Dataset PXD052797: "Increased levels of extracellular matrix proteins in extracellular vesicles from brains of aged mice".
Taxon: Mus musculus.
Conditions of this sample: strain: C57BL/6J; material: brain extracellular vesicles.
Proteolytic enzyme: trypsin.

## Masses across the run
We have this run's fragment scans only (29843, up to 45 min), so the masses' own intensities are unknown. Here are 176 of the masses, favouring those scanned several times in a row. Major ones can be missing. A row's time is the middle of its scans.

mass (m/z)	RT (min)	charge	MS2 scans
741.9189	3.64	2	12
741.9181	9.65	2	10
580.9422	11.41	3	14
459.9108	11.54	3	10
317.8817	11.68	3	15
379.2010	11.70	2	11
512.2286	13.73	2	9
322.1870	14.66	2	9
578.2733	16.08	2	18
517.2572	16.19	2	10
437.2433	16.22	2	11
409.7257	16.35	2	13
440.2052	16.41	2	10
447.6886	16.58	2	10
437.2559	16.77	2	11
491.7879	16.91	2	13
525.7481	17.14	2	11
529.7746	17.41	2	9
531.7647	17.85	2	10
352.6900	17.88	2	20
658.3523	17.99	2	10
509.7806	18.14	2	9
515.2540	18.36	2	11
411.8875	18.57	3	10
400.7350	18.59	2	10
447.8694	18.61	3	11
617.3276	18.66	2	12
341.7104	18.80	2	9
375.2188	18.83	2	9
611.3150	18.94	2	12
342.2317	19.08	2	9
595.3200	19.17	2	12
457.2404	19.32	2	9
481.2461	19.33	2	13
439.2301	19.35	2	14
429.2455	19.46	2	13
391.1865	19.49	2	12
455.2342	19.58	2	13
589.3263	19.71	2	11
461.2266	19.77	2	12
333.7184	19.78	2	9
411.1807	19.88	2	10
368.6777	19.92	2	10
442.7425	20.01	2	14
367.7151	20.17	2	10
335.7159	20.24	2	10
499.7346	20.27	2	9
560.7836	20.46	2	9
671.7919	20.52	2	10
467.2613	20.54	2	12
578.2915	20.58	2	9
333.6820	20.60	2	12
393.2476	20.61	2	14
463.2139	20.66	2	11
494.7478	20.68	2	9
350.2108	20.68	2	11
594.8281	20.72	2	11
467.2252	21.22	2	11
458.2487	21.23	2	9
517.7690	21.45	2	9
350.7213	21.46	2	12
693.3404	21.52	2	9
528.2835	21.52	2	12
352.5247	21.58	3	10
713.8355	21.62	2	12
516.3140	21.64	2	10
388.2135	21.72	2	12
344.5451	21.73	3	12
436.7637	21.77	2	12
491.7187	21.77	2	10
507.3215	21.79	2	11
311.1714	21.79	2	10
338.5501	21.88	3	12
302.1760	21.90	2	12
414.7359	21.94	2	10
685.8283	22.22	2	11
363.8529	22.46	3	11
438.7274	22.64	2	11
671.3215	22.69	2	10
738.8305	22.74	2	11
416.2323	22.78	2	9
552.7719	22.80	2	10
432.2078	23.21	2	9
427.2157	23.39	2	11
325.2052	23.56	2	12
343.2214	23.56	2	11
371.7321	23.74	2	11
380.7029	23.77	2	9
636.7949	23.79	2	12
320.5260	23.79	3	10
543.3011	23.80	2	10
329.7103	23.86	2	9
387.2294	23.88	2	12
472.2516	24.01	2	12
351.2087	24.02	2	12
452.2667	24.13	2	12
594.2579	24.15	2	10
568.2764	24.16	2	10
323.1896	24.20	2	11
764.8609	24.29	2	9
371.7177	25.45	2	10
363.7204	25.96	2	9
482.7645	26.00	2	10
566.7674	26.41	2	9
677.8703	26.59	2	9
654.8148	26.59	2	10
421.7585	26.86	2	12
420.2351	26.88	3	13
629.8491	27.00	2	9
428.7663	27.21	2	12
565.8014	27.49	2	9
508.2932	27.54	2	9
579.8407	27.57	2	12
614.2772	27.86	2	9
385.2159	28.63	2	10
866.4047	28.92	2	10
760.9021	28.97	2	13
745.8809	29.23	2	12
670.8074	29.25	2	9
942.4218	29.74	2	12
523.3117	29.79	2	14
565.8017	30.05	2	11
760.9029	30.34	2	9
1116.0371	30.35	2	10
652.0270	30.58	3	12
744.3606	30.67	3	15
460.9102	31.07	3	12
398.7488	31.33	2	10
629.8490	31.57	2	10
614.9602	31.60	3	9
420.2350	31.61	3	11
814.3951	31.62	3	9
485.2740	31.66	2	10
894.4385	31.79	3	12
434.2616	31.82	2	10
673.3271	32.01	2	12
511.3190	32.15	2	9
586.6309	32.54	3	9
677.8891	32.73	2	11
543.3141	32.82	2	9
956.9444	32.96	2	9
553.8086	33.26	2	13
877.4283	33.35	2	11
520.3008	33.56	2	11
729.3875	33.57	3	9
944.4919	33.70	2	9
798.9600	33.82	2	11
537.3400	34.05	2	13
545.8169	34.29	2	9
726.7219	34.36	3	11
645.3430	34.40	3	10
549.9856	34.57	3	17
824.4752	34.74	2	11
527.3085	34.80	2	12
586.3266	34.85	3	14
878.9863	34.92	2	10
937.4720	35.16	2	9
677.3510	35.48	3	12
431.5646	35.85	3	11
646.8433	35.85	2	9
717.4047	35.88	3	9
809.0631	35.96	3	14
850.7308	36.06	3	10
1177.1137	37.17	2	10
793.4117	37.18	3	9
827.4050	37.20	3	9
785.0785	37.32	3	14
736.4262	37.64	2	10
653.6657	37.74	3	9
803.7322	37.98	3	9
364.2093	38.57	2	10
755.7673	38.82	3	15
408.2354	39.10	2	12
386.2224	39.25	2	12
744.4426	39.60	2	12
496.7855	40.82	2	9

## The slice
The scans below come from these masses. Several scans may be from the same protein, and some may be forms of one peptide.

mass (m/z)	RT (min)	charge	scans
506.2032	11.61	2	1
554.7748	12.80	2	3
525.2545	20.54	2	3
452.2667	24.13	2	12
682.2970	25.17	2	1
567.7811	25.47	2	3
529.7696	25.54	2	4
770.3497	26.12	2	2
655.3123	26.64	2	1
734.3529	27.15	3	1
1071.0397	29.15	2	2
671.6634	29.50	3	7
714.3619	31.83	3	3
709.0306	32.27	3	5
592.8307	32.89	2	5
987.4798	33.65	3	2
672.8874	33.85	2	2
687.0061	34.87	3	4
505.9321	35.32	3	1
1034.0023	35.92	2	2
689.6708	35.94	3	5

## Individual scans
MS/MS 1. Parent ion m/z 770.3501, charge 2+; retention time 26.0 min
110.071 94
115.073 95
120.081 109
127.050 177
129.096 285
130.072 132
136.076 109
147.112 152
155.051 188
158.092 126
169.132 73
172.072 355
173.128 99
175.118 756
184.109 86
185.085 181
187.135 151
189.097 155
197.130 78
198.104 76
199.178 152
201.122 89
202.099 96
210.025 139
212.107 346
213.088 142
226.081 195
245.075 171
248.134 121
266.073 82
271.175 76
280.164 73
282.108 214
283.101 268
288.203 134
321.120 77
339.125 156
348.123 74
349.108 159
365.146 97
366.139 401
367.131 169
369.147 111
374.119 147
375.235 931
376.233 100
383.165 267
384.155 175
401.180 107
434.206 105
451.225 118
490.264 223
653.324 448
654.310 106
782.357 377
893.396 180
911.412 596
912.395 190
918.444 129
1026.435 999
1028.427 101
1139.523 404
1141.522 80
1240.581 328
Interpreted peaks: y8 at 1026.435, y3 at 375.235, y1 at 175.118, y7 at 911.412, y5 at 653.324, y9 at 1139.523, y6 at 782.357, b2 at 172.072, y10 at 1240.581, b3-17 at 283.101, b4-18 at 383.165, y4 at 490.264, y7-18 at 893.396, b4-17 at 384.155, int DE at 245.075, int DEE at 374.119, y2 at 288.203, y1-17 at 158.092, Y immonium at 136.076, b4 at 401.180, int SI-28 at 173.128, int SI at 201.122, y2-17 at 271.175
What it could be:
  GNQTIDEEYDSIR 0.99
Source protein: Proton myo-inositol cotransporter (Slc2a13, Q3UHK1)

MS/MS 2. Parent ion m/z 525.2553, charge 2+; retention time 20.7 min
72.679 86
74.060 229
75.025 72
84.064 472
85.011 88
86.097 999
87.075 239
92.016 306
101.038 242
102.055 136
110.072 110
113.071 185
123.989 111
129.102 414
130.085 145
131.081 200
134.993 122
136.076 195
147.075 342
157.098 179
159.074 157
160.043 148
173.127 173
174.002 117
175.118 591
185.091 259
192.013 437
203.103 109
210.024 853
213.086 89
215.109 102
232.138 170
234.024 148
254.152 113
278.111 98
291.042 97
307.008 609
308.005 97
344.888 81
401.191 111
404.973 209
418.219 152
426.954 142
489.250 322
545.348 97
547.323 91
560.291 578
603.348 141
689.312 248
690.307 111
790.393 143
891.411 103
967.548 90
Interpreted peaks: y1 at 175.118, y5 at 560.291, y4 at 489.250, T immonium at 74.060, a2 at 131.081, y2 at 232.138, b2 at 159.074, y3 at 418.219, y7 at 790.393, E immonium at 102.055, y3-17 at 401.191, y8 at 891.411, y2-17 at 215.109
What it could be:
  ASTTEAAWGR 0.99
Source protein: Proton myo-inositol cotransporter (Slc2a13, Q3UHK1)

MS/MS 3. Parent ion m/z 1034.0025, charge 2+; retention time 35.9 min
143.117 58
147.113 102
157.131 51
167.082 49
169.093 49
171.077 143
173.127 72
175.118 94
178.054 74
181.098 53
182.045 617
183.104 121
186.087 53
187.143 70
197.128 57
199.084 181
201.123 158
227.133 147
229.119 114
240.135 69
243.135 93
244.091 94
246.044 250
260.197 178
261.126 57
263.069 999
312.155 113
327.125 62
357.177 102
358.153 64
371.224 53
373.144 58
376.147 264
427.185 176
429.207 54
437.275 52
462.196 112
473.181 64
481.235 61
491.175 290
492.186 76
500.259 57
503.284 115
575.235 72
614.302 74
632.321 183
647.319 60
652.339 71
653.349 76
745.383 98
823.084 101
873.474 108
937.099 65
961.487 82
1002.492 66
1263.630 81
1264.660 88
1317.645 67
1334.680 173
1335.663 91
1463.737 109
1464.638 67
Interpreted peaks: b2 at 263.069, b4 at 491.175, b3 at 376.147, y5 at 632.321, y2 at 260.197, b4-64 at 427.185, y11 at 1334.680, y4 at 503.284, b3-64 at 312.155, int EANF at 462.196, y12 at 1463.737, y1 at 147.113, int IEN at 357.177, y11-17 at 1317.645, y3-18 at 371.224
What it could be:
  DM[Oxidation]IDLEANFEKIENELK 0.99
Source protein: V-type proton ATPase 116 kDa subunit a 1 (Atp6v0a1, Q9Z1G4)

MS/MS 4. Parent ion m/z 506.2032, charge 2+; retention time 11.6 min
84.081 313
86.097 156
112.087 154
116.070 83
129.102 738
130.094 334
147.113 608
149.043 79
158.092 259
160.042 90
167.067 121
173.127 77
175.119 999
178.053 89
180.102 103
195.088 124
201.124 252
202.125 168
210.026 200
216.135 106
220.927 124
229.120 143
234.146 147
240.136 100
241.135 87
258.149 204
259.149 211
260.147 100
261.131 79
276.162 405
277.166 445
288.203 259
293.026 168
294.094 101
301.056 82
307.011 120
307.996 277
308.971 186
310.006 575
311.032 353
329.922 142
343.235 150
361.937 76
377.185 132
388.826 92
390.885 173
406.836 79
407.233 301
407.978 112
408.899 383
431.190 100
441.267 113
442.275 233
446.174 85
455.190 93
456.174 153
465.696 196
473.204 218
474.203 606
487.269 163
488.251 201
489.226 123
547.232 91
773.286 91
Interpreted peaks: y1 at 175.119, p-64(2+) at 474.203, y1-17 at 158.092, R-17 immonium at 112.087, b6-64 at 773.286, b3 at 446.174
What it could be:
  RC[Carbamidomethyl]EEM[Oxidation]DR 0.85
  something else 0.15
Source protein: V-type proton ATPase 116 kDa subunit a 1 (Atp6v0a1, Q9Z1G4)

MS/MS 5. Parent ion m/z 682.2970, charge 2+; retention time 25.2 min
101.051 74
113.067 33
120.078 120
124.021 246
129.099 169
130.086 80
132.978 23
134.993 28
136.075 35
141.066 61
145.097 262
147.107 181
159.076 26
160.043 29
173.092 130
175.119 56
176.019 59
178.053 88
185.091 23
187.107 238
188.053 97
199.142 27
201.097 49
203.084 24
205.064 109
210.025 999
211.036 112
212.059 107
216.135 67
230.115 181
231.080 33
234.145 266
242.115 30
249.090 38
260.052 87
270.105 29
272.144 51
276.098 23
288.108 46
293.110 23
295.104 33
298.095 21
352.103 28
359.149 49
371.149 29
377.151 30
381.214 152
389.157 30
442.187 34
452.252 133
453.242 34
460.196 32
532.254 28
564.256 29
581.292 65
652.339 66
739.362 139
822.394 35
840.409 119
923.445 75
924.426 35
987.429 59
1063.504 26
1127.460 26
Interpreted peaks: y2 at 234.145, a2 at 145.097, b3 at 230.115, y3 at 381.214, y7 at 739.362, y4 at 452.252, b2 at 173.092, F immonium at 120.078, y8 at 840.409, y1-17 at 130.086, y9-64 at 923.445, y2-18 at 216.135, y6 at 652.339, y5 at 581.292, y8-18 at 822.394, b4 at 377.151
What it could be:
  TAGM[Oxidation]M[Oxidation]TSAEAFSK 0.99
Source protein: Syntaxin-binding protein 5-like (Stxbp5l, Q5DQR4)

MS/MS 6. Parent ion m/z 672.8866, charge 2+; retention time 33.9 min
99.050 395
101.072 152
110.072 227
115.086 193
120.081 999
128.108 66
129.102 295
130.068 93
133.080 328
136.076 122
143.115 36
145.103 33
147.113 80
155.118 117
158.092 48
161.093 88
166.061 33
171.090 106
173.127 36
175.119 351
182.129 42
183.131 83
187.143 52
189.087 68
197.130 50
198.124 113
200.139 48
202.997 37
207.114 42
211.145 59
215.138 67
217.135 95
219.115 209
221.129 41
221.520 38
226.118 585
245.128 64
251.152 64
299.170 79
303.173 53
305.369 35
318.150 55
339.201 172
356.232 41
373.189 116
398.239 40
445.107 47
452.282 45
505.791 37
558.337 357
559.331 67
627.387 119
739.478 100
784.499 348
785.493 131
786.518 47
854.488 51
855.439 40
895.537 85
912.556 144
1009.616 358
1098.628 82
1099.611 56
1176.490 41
Interpreted peaks: F immonium at 120.081, y9 at 1009.616, y5 at 558.337, y1 at 175.119, y7 at 784.499, int PQI at 339.201, Q immonium at 101.072, y8 at 912.556, int FPQ at 373.189, a2 at 161.093, y8-17 at 895.537, int LGQ at 299.170, b2 at 189.087, b3-18 at 318.150, y1-17 at 158.092, y3-17 at 356.232, int LGQV at 398.239
What it could be:
  TSFPQILGQVVR 0.99
Source protein: GPI inositol-deacylase (Pgap1, Q3UUQ7)

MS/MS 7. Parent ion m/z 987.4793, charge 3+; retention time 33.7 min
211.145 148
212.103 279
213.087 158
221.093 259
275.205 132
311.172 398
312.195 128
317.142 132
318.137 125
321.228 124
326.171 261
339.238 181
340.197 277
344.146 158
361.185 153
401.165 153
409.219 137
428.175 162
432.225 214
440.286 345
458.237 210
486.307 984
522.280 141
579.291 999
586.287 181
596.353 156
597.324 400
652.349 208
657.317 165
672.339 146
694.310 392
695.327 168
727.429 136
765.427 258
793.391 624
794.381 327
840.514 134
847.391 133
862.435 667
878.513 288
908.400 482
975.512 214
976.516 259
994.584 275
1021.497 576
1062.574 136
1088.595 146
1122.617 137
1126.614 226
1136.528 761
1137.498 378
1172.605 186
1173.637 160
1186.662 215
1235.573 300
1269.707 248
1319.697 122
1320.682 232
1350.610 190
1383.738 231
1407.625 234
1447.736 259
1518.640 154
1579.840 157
Interpreted peaks: y5 at 579.291, y10 at 1136.528, y7 at 793.391, y9 at 1021.497, y8 at 908.400, y6 at 694.310, b4 at 440.286, y11 at 1235.573, int PDL at 326.171, y13 at 1407.625, b10 at 1126.614, y4 at 432.225, y12 at 1350.610, b3 at 339.238, int PDLLM[Oxidation] at 586.287, y13-18(2+) at 695.327, int PSDQ at 428.175, int DLD at 344.146, y3 at 361.185, int TPSD at 401.165, b3-18 at 321.228
What it could be:
  KPITPDLLM[Oxidation]TPSDQGDVDLDVDFAADR 0.99
Source protein: Sodium-dependent proline transporter (Slc6a7, Q6PGE7)

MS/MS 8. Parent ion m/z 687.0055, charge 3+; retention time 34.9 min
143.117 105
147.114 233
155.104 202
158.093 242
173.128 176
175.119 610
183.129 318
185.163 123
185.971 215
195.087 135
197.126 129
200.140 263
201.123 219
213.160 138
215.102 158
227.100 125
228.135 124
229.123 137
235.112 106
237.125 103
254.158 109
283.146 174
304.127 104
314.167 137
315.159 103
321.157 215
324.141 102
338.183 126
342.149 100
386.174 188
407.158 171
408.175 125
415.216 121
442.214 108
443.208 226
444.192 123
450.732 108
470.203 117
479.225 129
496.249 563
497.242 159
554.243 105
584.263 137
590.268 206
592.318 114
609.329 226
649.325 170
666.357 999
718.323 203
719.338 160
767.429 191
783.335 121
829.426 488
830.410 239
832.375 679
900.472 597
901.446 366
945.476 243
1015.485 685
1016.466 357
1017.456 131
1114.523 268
Interpreted peaks: y6 at 666.357, y9 at 1015.485, b7 at 832.375, y1 at 175.119, y8 at 900.472, y4 at 496.249, y7 at 829.426, int NI-28 at 200.140, b8 at 945.476, y1-17 at 158.093, b4 at 443.208, y5 at 609.329, y2-17 at 321.157, b5 at 590.268, b6 at 718.323, int DAYG at 407.158, y6-17 at 649.325, int VD at 215.102, int IV at 213.160, int HG at 195.087, y4-17 at 479.225, y2 at 338.183, b7-17(2+) at 408.175, int NI at 228.135, int IV-28 at 185.163, y7(2+) at 415.216, y5-17 at 592.318, y8-17(2+) at 442.214, y8(2+) at 450.732
What it could be:
  FTHGFQNIVDAYGIGTYR 0.99
Source protein: V-type proton ATPase 116 kDa subunit a 1 (Atp6v0a1, Q9Z1G4)

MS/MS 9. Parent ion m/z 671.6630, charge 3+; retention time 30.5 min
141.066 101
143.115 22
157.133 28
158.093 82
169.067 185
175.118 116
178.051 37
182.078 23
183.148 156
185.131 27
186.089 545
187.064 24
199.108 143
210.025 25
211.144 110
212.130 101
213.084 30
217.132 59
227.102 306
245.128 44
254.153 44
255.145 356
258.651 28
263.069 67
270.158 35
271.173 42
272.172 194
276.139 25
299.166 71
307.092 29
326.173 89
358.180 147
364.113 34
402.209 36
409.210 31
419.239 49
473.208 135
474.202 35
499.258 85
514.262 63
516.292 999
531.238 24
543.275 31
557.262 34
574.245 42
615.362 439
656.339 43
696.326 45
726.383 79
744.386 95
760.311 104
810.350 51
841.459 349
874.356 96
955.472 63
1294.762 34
Interpreted peaks: y4 at 516.292, b2 at 186.089, y5 at 615.362, y2-17 at 255.145, y7 at 841.459, int PE at 227.102, y2 at 272.172, int IP-28 at 183.148, int PIM[Oxidation] at 358.180, int PE-28 at 199.108, int PIM[Oxidation]D at 473.208, y1 at 175.118, int IP at 211.144, int PEV at 326.173, y4-17 at 499.258, a2 at 158.093, y6-18 at 726.383, b3 at 299.166, int M[Oxidation]D at 263.069, int PF-28 at 217.132, y3 at 419.239, int PF at 245.128, b6 at 656.339, a3 at 271.173, y3-17 at 402.209, y4(2+) at 258.651
What it could be:
  ANIPIM[Oxidation]DTGENPEVPFPR 0.99
Source protein: V-type proton ATPase 116 kDa subunit a 1 (Atp6v0a1, Q9Z1G4)

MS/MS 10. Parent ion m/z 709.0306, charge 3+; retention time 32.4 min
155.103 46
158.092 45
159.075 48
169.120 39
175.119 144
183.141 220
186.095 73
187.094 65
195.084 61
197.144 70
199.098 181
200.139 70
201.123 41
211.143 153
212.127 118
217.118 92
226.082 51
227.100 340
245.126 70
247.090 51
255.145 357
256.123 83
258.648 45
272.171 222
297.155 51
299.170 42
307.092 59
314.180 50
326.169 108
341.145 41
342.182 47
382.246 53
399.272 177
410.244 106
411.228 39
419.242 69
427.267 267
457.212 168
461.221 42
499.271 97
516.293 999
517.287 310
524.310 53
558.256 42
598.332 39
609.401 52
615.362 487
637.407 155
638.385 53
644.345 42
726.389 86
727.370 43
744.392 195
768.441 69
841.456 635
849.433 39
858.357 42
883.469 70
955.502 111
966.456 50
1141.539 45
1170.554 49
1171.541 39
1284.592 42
Against scan 9, the neutral mass is about 112.10 Da heavier. Shared peaks include scan 9's y1, y2, y3, y4, y4(2+), y5 and y7. Moved by the same mass: that scan's b6 to 768.441 (b7 here).
Interpreted peaks: y4 at 516.293, y7 at 841.456, y5 at 615.362, y2-17 at 255.145, b4 at 427.267, y2 at 272.171, y6 at 744.392, a4 at 399.272, int PIMD at 457.212, b6 at 637.407, int IP at 211.143, y1 at 175.119, y8 at 955.502, int PEV at 326.169, b4-17 at 410.244, y4-17 at 499.271, y6-18 at 726.389, b8 at 883.469, b2 at 200.139, int PF at 245.126, y3 at 419.242, b7 at 768.441, b5 at 524.310, b3-17 at 297.155, b3 at 314.180, int TG at 159.075, int PIM at 342.182, y4(2+) at 258.648, y1-17 at 158.092, y6-17 at 727.370, int ANI at 299.170, int PIMDT at 558.256, int ENP at 341.145, y5-17 at 598.332
What it could be:
  KANIPIMDTGENPEVPFPR 0.99
Source protein: V-type proton ATPase 116 kDa subunit a 1 (Atp6v0a1, Q9Z1G4)

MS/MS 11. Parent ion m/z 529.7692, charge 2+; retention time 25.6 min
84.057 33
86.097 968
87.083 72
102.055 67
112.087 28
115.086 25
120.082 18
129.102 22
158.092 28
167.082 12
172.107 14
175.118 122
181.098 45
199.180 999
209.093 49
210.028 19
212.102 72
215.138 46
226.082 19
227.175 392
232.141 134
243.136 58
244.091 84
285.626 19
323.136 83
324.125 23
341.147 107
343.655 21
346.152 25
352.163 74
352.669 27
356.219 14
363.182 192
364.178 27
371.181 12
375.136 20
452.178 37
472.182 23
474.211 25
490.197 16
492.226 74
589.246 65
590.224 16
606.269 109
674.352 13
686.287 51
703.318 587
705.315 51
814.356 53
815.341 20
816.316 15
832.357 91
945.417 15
Interpreted peaks: a2 at 199.180, L/I immonium at 86.097, y6 at 703.318, b2 at 227.175, y3 at 363.182, y2 at 232.141, y1 at 175.118, y5 at 606.269, int EPN at 341.147, y7 at 832.357, int NE at 244.091, int EPN-18 at 323.136, y4 at 492.226, y6(2+) at 352.163, int PN at 212.102, E immonium at 102.055, y5-17 at 589.246, int LE at 243.136, y7-18 at 814.356, y6-17 at 686.287, int LE-28 at 215.138, R-17 immonium at 112.087, y1-17 at 158.092, y3-17 at 346.152, y4-18 at 474.211, int PNEM at 472.182, y6-17(2+) at 343.655, y7-17 at 815.341, int NEM at 375.136, int NE-18 at 226.082, b3 at 356.219
What it could be:
  LLEPNEMGR 0.99
Source protein: V-type proton ATPase 116 kDa subunit a 1 (Atp6v0a1, Q9Z1G4)

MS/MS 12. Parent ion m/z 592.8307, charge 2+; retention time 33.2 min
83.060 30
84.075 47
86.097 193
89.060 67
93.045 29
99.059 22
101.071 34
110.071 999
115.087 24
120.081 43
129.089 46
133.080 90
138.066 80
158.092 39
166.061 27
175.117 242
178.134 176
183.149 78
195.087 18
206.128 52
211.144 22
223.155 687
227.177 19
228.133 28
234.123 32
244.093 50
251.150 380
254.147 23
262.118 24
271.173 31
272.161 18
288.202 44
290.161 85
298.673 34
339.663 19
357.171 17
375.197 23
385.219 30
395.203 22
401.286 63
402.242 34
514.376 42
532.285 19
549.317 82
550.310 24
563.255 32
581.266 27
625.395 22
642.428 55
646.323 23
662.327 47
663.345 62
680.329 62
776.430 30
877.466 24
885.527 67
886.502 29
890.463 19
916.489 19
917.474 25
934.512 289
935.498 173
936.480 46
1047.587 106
Interpreted peaks: H immonium at 110.071, a2 at 223.155, b2 at 251.150, y9 at 934.512, y1 at 175.117, L/I immonium at 86.097, y10 at 1047.587, b3-18 at 290.161, y5 at 549.317, y6 at 663.345, y2 at 288.202, F immonium at 120.081, y1-17 at 158.092, y4 at 402.242, int NF-28 at 234.123, y2-17 at 271.173, y7 at 776.430, y4-17 at 385.219, int LN at 228.133, y9-17 at 917.474, int NF at 262.118, y8 at 877.466, y6-17 at 646.323, int LNF at 375.197, y9-18 at 916.489, y5-17 at 532.285
What it could be:
  HLGTLNFGGIR 0.99
Source protein: V-type proton ATPase 116 kDa subunit a 1 (Atp6v0a1, Q9Z1G4)
Probably co-isolated: LDGHGTVPLGADQILLR, charge 3, m/z 592.33; its peaks: y3 at 401.286, b6 at 581.266, y5 at 642.428, b7 at 680.329, b9 at 890.463

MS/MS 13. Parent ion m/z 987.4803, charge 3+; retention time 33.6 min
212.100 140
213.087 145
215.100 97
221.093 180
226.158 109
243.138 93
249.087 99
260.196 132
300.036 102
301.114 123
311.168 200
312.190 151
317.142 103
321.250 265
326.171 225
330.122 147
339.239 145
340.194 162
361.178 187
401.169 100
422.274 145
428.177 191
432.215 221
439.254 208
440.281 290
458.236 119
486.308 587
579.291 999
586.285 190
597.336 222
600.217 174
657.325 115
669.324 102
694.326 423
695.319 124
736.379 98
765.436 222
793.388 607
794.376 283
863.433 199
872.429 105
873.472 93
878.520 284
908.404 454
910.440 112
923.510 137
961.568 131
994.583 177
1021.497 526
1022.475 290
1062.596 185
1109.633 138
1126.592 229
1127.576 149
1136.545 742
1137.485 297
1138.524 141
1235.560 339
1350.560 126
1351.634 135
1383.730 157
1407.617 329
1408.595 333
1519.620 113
The same precursor as scan 7 and at about the same time. Recurring here: scan 7's y3, y4, y5, y6, y7, y8, y9 and y13.
Interpreted peaks: y5 at 579.291, y7 at 793.388, y9 at 1021.497, y8 at 908.404, y6 at 694.326, y13 at 1407.617, b4 at 440.281, b8 at 878.520, int PDL at 326.171, b7 at 765.436, y4 at 432.215, int PDLL at 439.254, b16(2+) at 863.433, int PSDQ at 428.177, int PDLLM[Oxidation] at 586.285, y3 at 361.178, int PIT at 312.190, b4-18 at 422.274, b3 at 339.239, b9-64 at 961.568, y13-18(2+) at 695.319, int DQG at 301.114, b2 at 226.158
What it could be:
  KPITPDLLM[Oxidation]TPSDQGDVDLDVDFAADR 0.99
Source protein: Sodium-dependent proline transporter (Slc6a7, Q6PGE7)

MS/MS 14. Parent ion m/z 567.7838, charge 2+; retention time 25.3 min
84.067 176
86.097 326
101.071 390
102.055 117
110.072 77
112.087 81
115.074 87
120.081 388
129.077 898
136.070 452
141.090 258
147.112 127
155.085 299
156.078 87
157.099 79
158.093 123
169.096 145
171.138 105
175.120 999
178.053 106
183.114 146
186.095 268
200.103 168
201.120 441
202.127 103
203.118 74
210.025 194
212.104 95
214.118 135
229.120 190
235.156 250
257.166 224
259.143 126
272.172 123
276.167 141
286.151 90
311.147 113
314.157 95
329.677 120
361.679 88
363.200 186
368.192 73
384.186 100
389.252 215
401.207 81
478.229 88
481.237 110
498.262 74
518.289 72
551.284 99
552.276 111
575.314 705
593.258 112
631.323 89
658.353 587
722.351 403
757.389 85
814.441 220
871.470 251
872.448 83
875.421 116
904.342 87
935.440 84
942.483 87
Interpreted peaks: y1 at 175.120, y5 at 575.314, y6-64 at 658.353, y6 at 722.351, a2 at 101.071, L/I immonium at 86.097, y9-64 at 871.470, y8-64 at 814.441, y3 at 389.252, b3 at 200.103, y2 at 276.167, int GGV at 214.118, y2-17 at 259.143, y1-17 at 158.093, y6-64(2+) at 329.677, E immonium at 102.055, y6(2+) at 361.679, R-17 immonium at 112.087, y4 at 518.289
What it could be:
  GAAGGVM[Oxidation]GELTR 0.99
Source protein: Syntaxin-binding protein 5-like (Stxbp5l, Q5DQR4)

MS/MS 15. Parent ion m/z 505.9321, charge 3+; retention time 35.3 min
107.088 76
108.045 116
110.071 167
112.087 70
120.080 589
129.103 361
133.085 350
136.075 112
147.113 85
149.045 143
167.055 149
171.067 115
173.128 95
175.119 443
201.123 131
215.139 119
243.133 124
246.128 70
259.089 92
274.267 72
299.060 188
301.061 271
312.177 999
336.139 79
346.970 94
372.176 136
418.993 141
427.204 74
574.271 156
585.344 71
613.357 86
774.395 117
Interpreted peaks: y2 at 312.177, F immonium at 120.080, y1 at 175.119, H immonium at 110.071, y4 at 574.271, int LEE at 372.176, int SL at 201.123, int LE at 243.133, int LE-28 at 215.139, y6 at 774.395, int SL-28 at 173.128, b5 at 613.357, y3 at 427.204, R-17 immonium at 112.087
What it could be:
  KLEEIESLFDHR 0.99
Source protein: Proton myo-inositol cotransporter (Slc2a13, Q3UHK1)

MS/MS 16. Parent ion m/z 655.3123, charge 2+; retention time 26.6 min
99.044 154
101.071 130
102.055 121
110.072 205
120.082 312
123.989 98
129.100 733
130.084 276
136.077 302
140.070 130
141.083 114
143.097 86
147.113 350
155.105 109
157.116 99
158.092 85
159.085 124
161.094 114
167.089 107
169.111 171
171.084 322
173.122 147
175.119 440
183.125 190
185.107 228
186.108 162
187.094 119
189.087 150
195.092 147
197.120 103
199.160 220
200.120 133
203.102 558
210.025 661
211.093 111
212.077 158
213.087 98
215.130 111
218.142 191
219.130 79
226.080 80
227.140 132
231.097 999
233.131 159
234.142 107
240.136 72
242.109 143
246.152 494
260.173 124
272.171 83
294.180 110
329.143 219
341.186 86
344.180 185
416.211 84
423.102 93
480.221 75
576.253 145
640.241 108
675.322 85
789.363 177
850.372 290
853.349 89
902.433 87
Interpreted peaks: b2 at 231.097, a2 at 203.102, y1 at 147.113, y1-17 at 130.084, b3 at 344.180, E immonium at 102.055, y5 at 640.241, b2-18 at 213.087, int C[Carbamidomethyl]M[Oxidation]D at 423.102, y7 at 853.349, y8-64 at 902.433, y4-64 at 416.211, y4 at 480.221
What it could be:
  TELLNVC[Carbamidomethyl]M[Oxidation]DAK 0.99
Source protein: Folate receptor alpha (Folr1, P35846)

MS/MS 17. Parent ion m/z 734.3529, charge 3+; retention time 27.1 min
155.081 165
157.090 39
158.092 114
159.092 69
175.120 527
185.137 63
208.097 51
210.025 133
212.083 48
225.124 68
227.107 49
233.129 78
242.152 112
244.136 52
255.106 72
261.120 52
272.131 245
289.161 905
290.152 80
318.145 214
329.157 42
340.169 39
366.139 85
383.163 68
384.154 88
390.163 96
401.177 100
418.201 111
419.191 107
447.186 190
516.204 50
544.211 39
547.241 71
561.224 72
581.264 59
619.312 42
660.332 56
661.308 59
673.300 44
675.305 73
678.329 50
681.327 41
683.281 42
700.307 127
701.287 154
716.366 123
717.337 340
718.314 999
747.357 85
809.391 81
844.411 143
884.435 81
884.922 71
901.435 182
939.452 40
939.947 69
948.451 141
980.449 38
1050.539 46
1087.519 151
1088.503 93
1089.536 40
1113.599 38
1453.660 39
Interpreted peaks: y2 at 289.161, y1 at 175.120, y2-17 at 272.131, y8 at 901.435, int GP at 155.081, y9 at 1087.519, y7 at 844.411, b17-17(2+) at 948.451, y1-17 at 158.092, b2 at 242.152, y3 at 418.201, y3-17 at 401.177, y6 at 747.357, y11(2+) at 675.305, y4 at 547.241, W immonium at 159.092, b2-17 at 225.124, y5 at 660.332, y13-64 at 1453.660, y17(2+) at 980.449
What it could be:
  LQQASRPAM[Oxidation]DWGPSLEENR 0.99
Source protein: Sodium-dependent proline transporter (Slc6a7, Q6PGE7)

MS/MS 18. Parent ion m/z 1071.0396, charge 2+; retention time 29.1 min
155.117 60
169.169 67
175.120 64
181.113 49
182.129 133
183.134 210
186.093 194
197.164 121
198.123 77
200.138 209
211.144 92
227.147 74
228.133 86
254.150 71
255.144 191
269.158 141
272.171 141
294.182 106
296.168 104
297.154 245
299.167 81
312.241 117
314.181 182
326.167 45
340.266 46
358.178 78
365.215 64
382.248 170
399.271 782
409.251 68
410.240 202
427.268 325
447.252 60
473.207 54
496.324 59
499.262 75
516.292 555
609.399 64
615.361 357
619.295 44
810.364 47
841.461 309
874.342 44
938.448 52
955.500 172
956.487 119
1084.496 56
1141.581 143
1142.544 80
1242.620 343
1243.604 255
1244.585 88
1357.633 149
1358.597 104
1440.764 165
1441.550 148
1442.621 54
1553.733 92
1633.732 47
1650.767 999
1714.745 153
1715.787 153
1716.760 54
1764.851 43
Relative to scan 10, this peptide measures about 15.99 Da heavier. Shared peaks include that scan's b3, b4, y1, y2, y4, y5, y7 and y8.
Interpreted peaks: a4 at 399.271, y4 at 516.292, y5 at 615.361, y11 at 1242.620, b4 at 427.268, y7 at 841.461, b3-17 at 297.154, b2 at 200.138, b4-17 at 410.240, y2-17 at 255.144, b3 at 314.181, y8 at 955.500, y12 at 1357.633, y10 at 1141.581, y2 at 272.171, b2-18 at 182.129, b3-18 at 296.168, int IP at 211.144, int NI at 228.133, int PIM[Oxidation] at 358.178, y4-17 at 499.262, b4-18 at 409.251, y1 at 175.120, int PIM[Oxidation]D at 473.207
What it could be:
  KANIPIM[Oxidation]DTGENPEVPFPR 0.99
Source protein: V-type proton ATPase 116 kDa subunit a 1 (Atp6v0a1, Q9Z1G4)

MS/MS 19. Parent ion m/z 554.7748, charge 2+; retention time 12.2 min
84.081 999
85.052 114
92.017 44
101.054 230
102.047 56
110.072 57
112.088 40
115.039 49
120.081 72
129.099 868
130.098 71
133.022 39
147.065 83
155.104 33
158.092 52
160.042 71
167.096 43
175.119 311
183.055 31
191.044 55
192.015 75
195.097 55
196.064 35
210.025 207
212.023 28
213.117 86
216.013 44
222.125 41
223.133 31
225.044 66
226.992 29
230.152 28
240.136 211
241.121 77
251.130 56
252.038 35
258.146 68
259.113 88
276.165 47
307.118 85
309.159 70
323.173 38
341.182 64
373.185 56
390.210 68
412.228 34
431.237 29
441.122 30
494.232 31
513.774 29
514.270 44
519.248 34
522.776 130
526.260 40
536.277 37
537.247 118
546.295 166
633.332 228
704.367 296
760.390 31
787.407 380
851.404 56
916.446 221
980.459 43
Interpreted peaks: K-17 immonium at 84.081, y8-64 at 787.407, y1 at 175.119, y7 at 704.367, y6 at 633.332, y9-64 at 916.446, b2-18 at 240.136, y5 at 546.295, p-64(2+) at 522.776, b2-17 at 241.121, b2 at 258.146, y3 at 390.210, b3-64 at 341.182, y3-17 at 373.185, y8 at 851.404, y1-17 at 158.092, y2 at 276.165, y9 at 980.459, R-17 immonium at 112.088, a2 at 230.152
What it could be:
  KEM[Oxidation]ASGVNTR 0.99
Source protein: V-type proton ATPase 116 kDa subunit a 1 (Atp6v0a1, Q9Z1G4)

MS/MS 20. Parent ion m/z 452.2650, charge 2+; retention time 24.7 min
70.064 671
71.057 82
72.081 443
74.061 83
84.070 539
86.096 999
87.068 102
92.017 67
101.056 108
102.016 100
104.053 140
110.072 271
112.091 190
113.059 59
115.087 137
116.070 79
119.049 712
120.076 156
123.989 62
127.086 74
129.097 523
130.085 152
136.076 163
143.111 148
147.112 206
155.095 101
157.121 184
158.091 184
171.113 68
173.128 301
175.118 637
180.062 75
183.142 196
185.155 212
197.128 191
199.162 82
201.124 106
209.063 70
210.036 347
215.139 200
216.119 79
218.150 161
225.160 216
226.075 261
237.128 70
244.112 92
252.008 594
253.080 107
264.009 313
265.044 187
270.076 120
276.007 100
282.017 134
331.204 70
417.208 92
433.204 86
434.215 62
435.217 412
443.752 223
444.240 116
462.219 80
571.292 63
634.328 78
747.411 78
Interpreted peaks: L/I immonium at 86.096, y1 at 175.118, p-17(2+) at 443.752, y1-17 at 158.091, M immonium at 104.053, y6 at 747.411, y5 at 634.328, y3 at 434.215
What it could be:
  RILSQMR 0.95
Source protein: Proton myo-inositol cotransporter (Slc2a13, Q3UHK1) (or a close relative)

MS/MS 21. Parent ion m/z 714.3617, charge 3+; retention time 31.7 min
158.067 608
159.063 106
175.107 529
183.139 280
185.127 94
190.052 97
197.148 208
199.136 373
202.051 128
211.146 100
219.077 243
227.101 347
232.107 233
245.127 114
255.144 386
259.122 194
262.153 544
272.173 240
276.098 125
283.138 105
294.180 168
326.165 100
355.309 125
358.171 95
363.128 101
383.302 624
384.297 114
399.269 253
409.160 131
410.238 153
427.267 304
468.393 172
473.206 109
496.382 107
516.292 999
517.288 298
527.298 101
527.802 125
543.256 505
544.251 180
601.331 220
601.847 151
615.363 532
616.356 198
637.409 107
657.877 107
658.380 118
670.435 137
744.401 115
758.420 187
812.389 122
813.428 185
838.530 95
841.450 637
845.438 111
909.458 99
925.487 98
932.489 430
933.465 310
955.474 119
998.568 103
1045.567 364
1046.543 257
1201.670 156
Same neutral mass as scan 18, in a different charge state, but 3 min later. Shared peaks include that scan's b4, y2, y4, y5 and y7.
Interpreted peaks: y4 at 516.292, y7 at 841.450, y5 at 615.363, y2-17 at 255.144, b4 at 427.267, y2 at 272.173, b4-17 at 410.238, y6 at 744.401, int PIM[Oxidation]D at 473.206, b6 at 637.409
What it could be:
  KANIPIM[Oxidation]DTGENPEVPFPR 0.90
Source protein: V-type proton ATPase 116 kDa subunit a 1 (Atp6v0a1, Q9Z1G4)

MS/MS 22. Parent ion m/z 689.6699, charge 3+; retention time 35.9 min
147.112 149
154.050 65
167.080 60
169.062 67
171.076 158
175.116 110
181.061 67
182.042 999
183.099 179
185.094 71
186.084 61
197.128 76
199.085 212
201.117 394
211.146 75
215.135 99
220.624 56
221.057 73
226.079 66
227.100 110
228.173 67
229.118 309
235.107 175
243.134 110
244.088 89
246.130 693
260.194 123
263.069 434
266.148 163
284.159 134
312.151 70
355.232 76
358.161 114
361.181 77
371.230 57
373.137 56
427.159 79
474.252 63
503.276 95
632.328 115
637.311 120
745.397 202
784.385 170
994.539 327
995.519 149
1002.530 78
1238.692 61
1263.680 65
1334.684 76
The same neutral mass as scan 3, in a different charge state and at about the same time. Shared peaks include that scan's b2, y1, y2, y4, y5 and y11.
Interpreted peaks: b2 at 263.069, y6 at 745.397, y1 at 147.112, y2 at 260.194, y5 at 632.328, y4-18(2+) at 243.134, y4 at 503.276, y8 at 1002.530, y11 at 1334.684, b3-64 at 312.151, y10 at 1263.680, y3-18 at 371.230
What it could be:
  DM[Oxidation]IDLEANFEKIENELK 0.99
Source protein: V-type proton ATPase 116 kDa subunit a 1 (Atp6v0a1, Q9Z1G4)

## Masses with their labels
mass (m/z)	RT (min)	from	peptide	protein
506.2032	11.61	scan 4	RC[Carbamidomethyl]EEM[Oxidation]DR	Atp6v0a1
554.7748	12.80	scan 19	KEM[Oxidation]ASGVNTR	Atp6v0a1
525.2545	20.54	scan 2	ASTTEAAWGR	Slc2a13
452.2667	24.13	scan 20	RILSQMR	Slc2a13 (or a close relative)
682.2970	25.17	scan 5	TAGM[Oxidation]M[Oxidation]TSAEAFSK	Stxbp5l
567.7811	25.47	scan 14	GAAGGVM[Oxidation]GELTR	Stxbp5l
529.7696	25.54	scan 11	LLEPNEMGR	Atp6v0a1
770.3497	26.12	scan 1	GNQTIDEEYDSIR	Slc2a13
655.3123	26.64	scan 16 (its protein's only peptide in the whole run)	TELLNVC[Carbamidomethyl]M[Oxidation]DAK	Folr1 (rests on one peptide)
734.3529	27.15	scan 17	LQQASRPAM[Oxidation]DWGPSLEENR	Slc6a7
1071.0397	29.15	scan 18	KANIPIM[Oxidation]DTGENPEVPFPR	Atp6v0a1
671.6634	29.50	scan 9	ANIPIM[Oxidation]DTGENPEVPFPR	Atp6v0a1
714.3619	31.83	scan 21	KANIPIM[Oxidation]DTGENPEVPFPR	Atp6v0a1
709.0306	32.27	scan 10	KANIPIMDTGENPEVPFPR	Atp6v0a1
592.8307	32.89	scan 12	HLGTLNFGGIR	Atp6v0a1
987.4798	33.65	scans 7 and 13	KPITPDLLM[Oxidation]TPSDQGDVDLDVDFAADR	Slc6a7
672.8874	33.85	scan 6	TSFPQILGQVVR	Pgap1
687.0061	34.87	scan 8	FTHGFQNIVDAYGIGTYR	Atp6v0a1
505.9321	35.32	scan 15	KLEEIESLFDHR	Slc2a13
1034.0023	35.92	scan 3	DM[Oxidation]IDLEANFEKIENELK	Atp6v0a1
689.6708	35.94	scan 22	DM[Oxidation]IDLEANFEKIENELK	Atp6v0a1

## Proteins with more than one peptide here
- Scans 1, 2, 15 and 20: 4 peptides of Proton myo-inositol cotransporter (Slc2a13, Q3UHK1). These scans cover residues 266-285, 462-471 and 590-601 of its 637 residues. 1 of the peptides could also come from a close relative.
- Scans 3, 4, 8, 9, 10, 11, 12, 18, 19, 21 and 22: 8 peptides of V-type proton ATPase 116 kDa subunit a 1 (Atp6v0a1, Q9Z1G4). These scans cover residues 57-63, 74-109, 161-169, 262-271, 377-394 and 675-685 of its 839 residues.
- Scans 5 and 14: 2 peptides of Syntaxin-binding protein 5-like (Stxbp5l, Q5DQR4). These scans cover residues 1126-1137 and 1156-1168 of its 1185 residues.
- Scans 7, 13 and 17: 2 peptides of Sodium-dependent proline transporter (Slc6a7, Q6PGE7). These scans cover residues 11-37 and 569-587 of its 637 residues.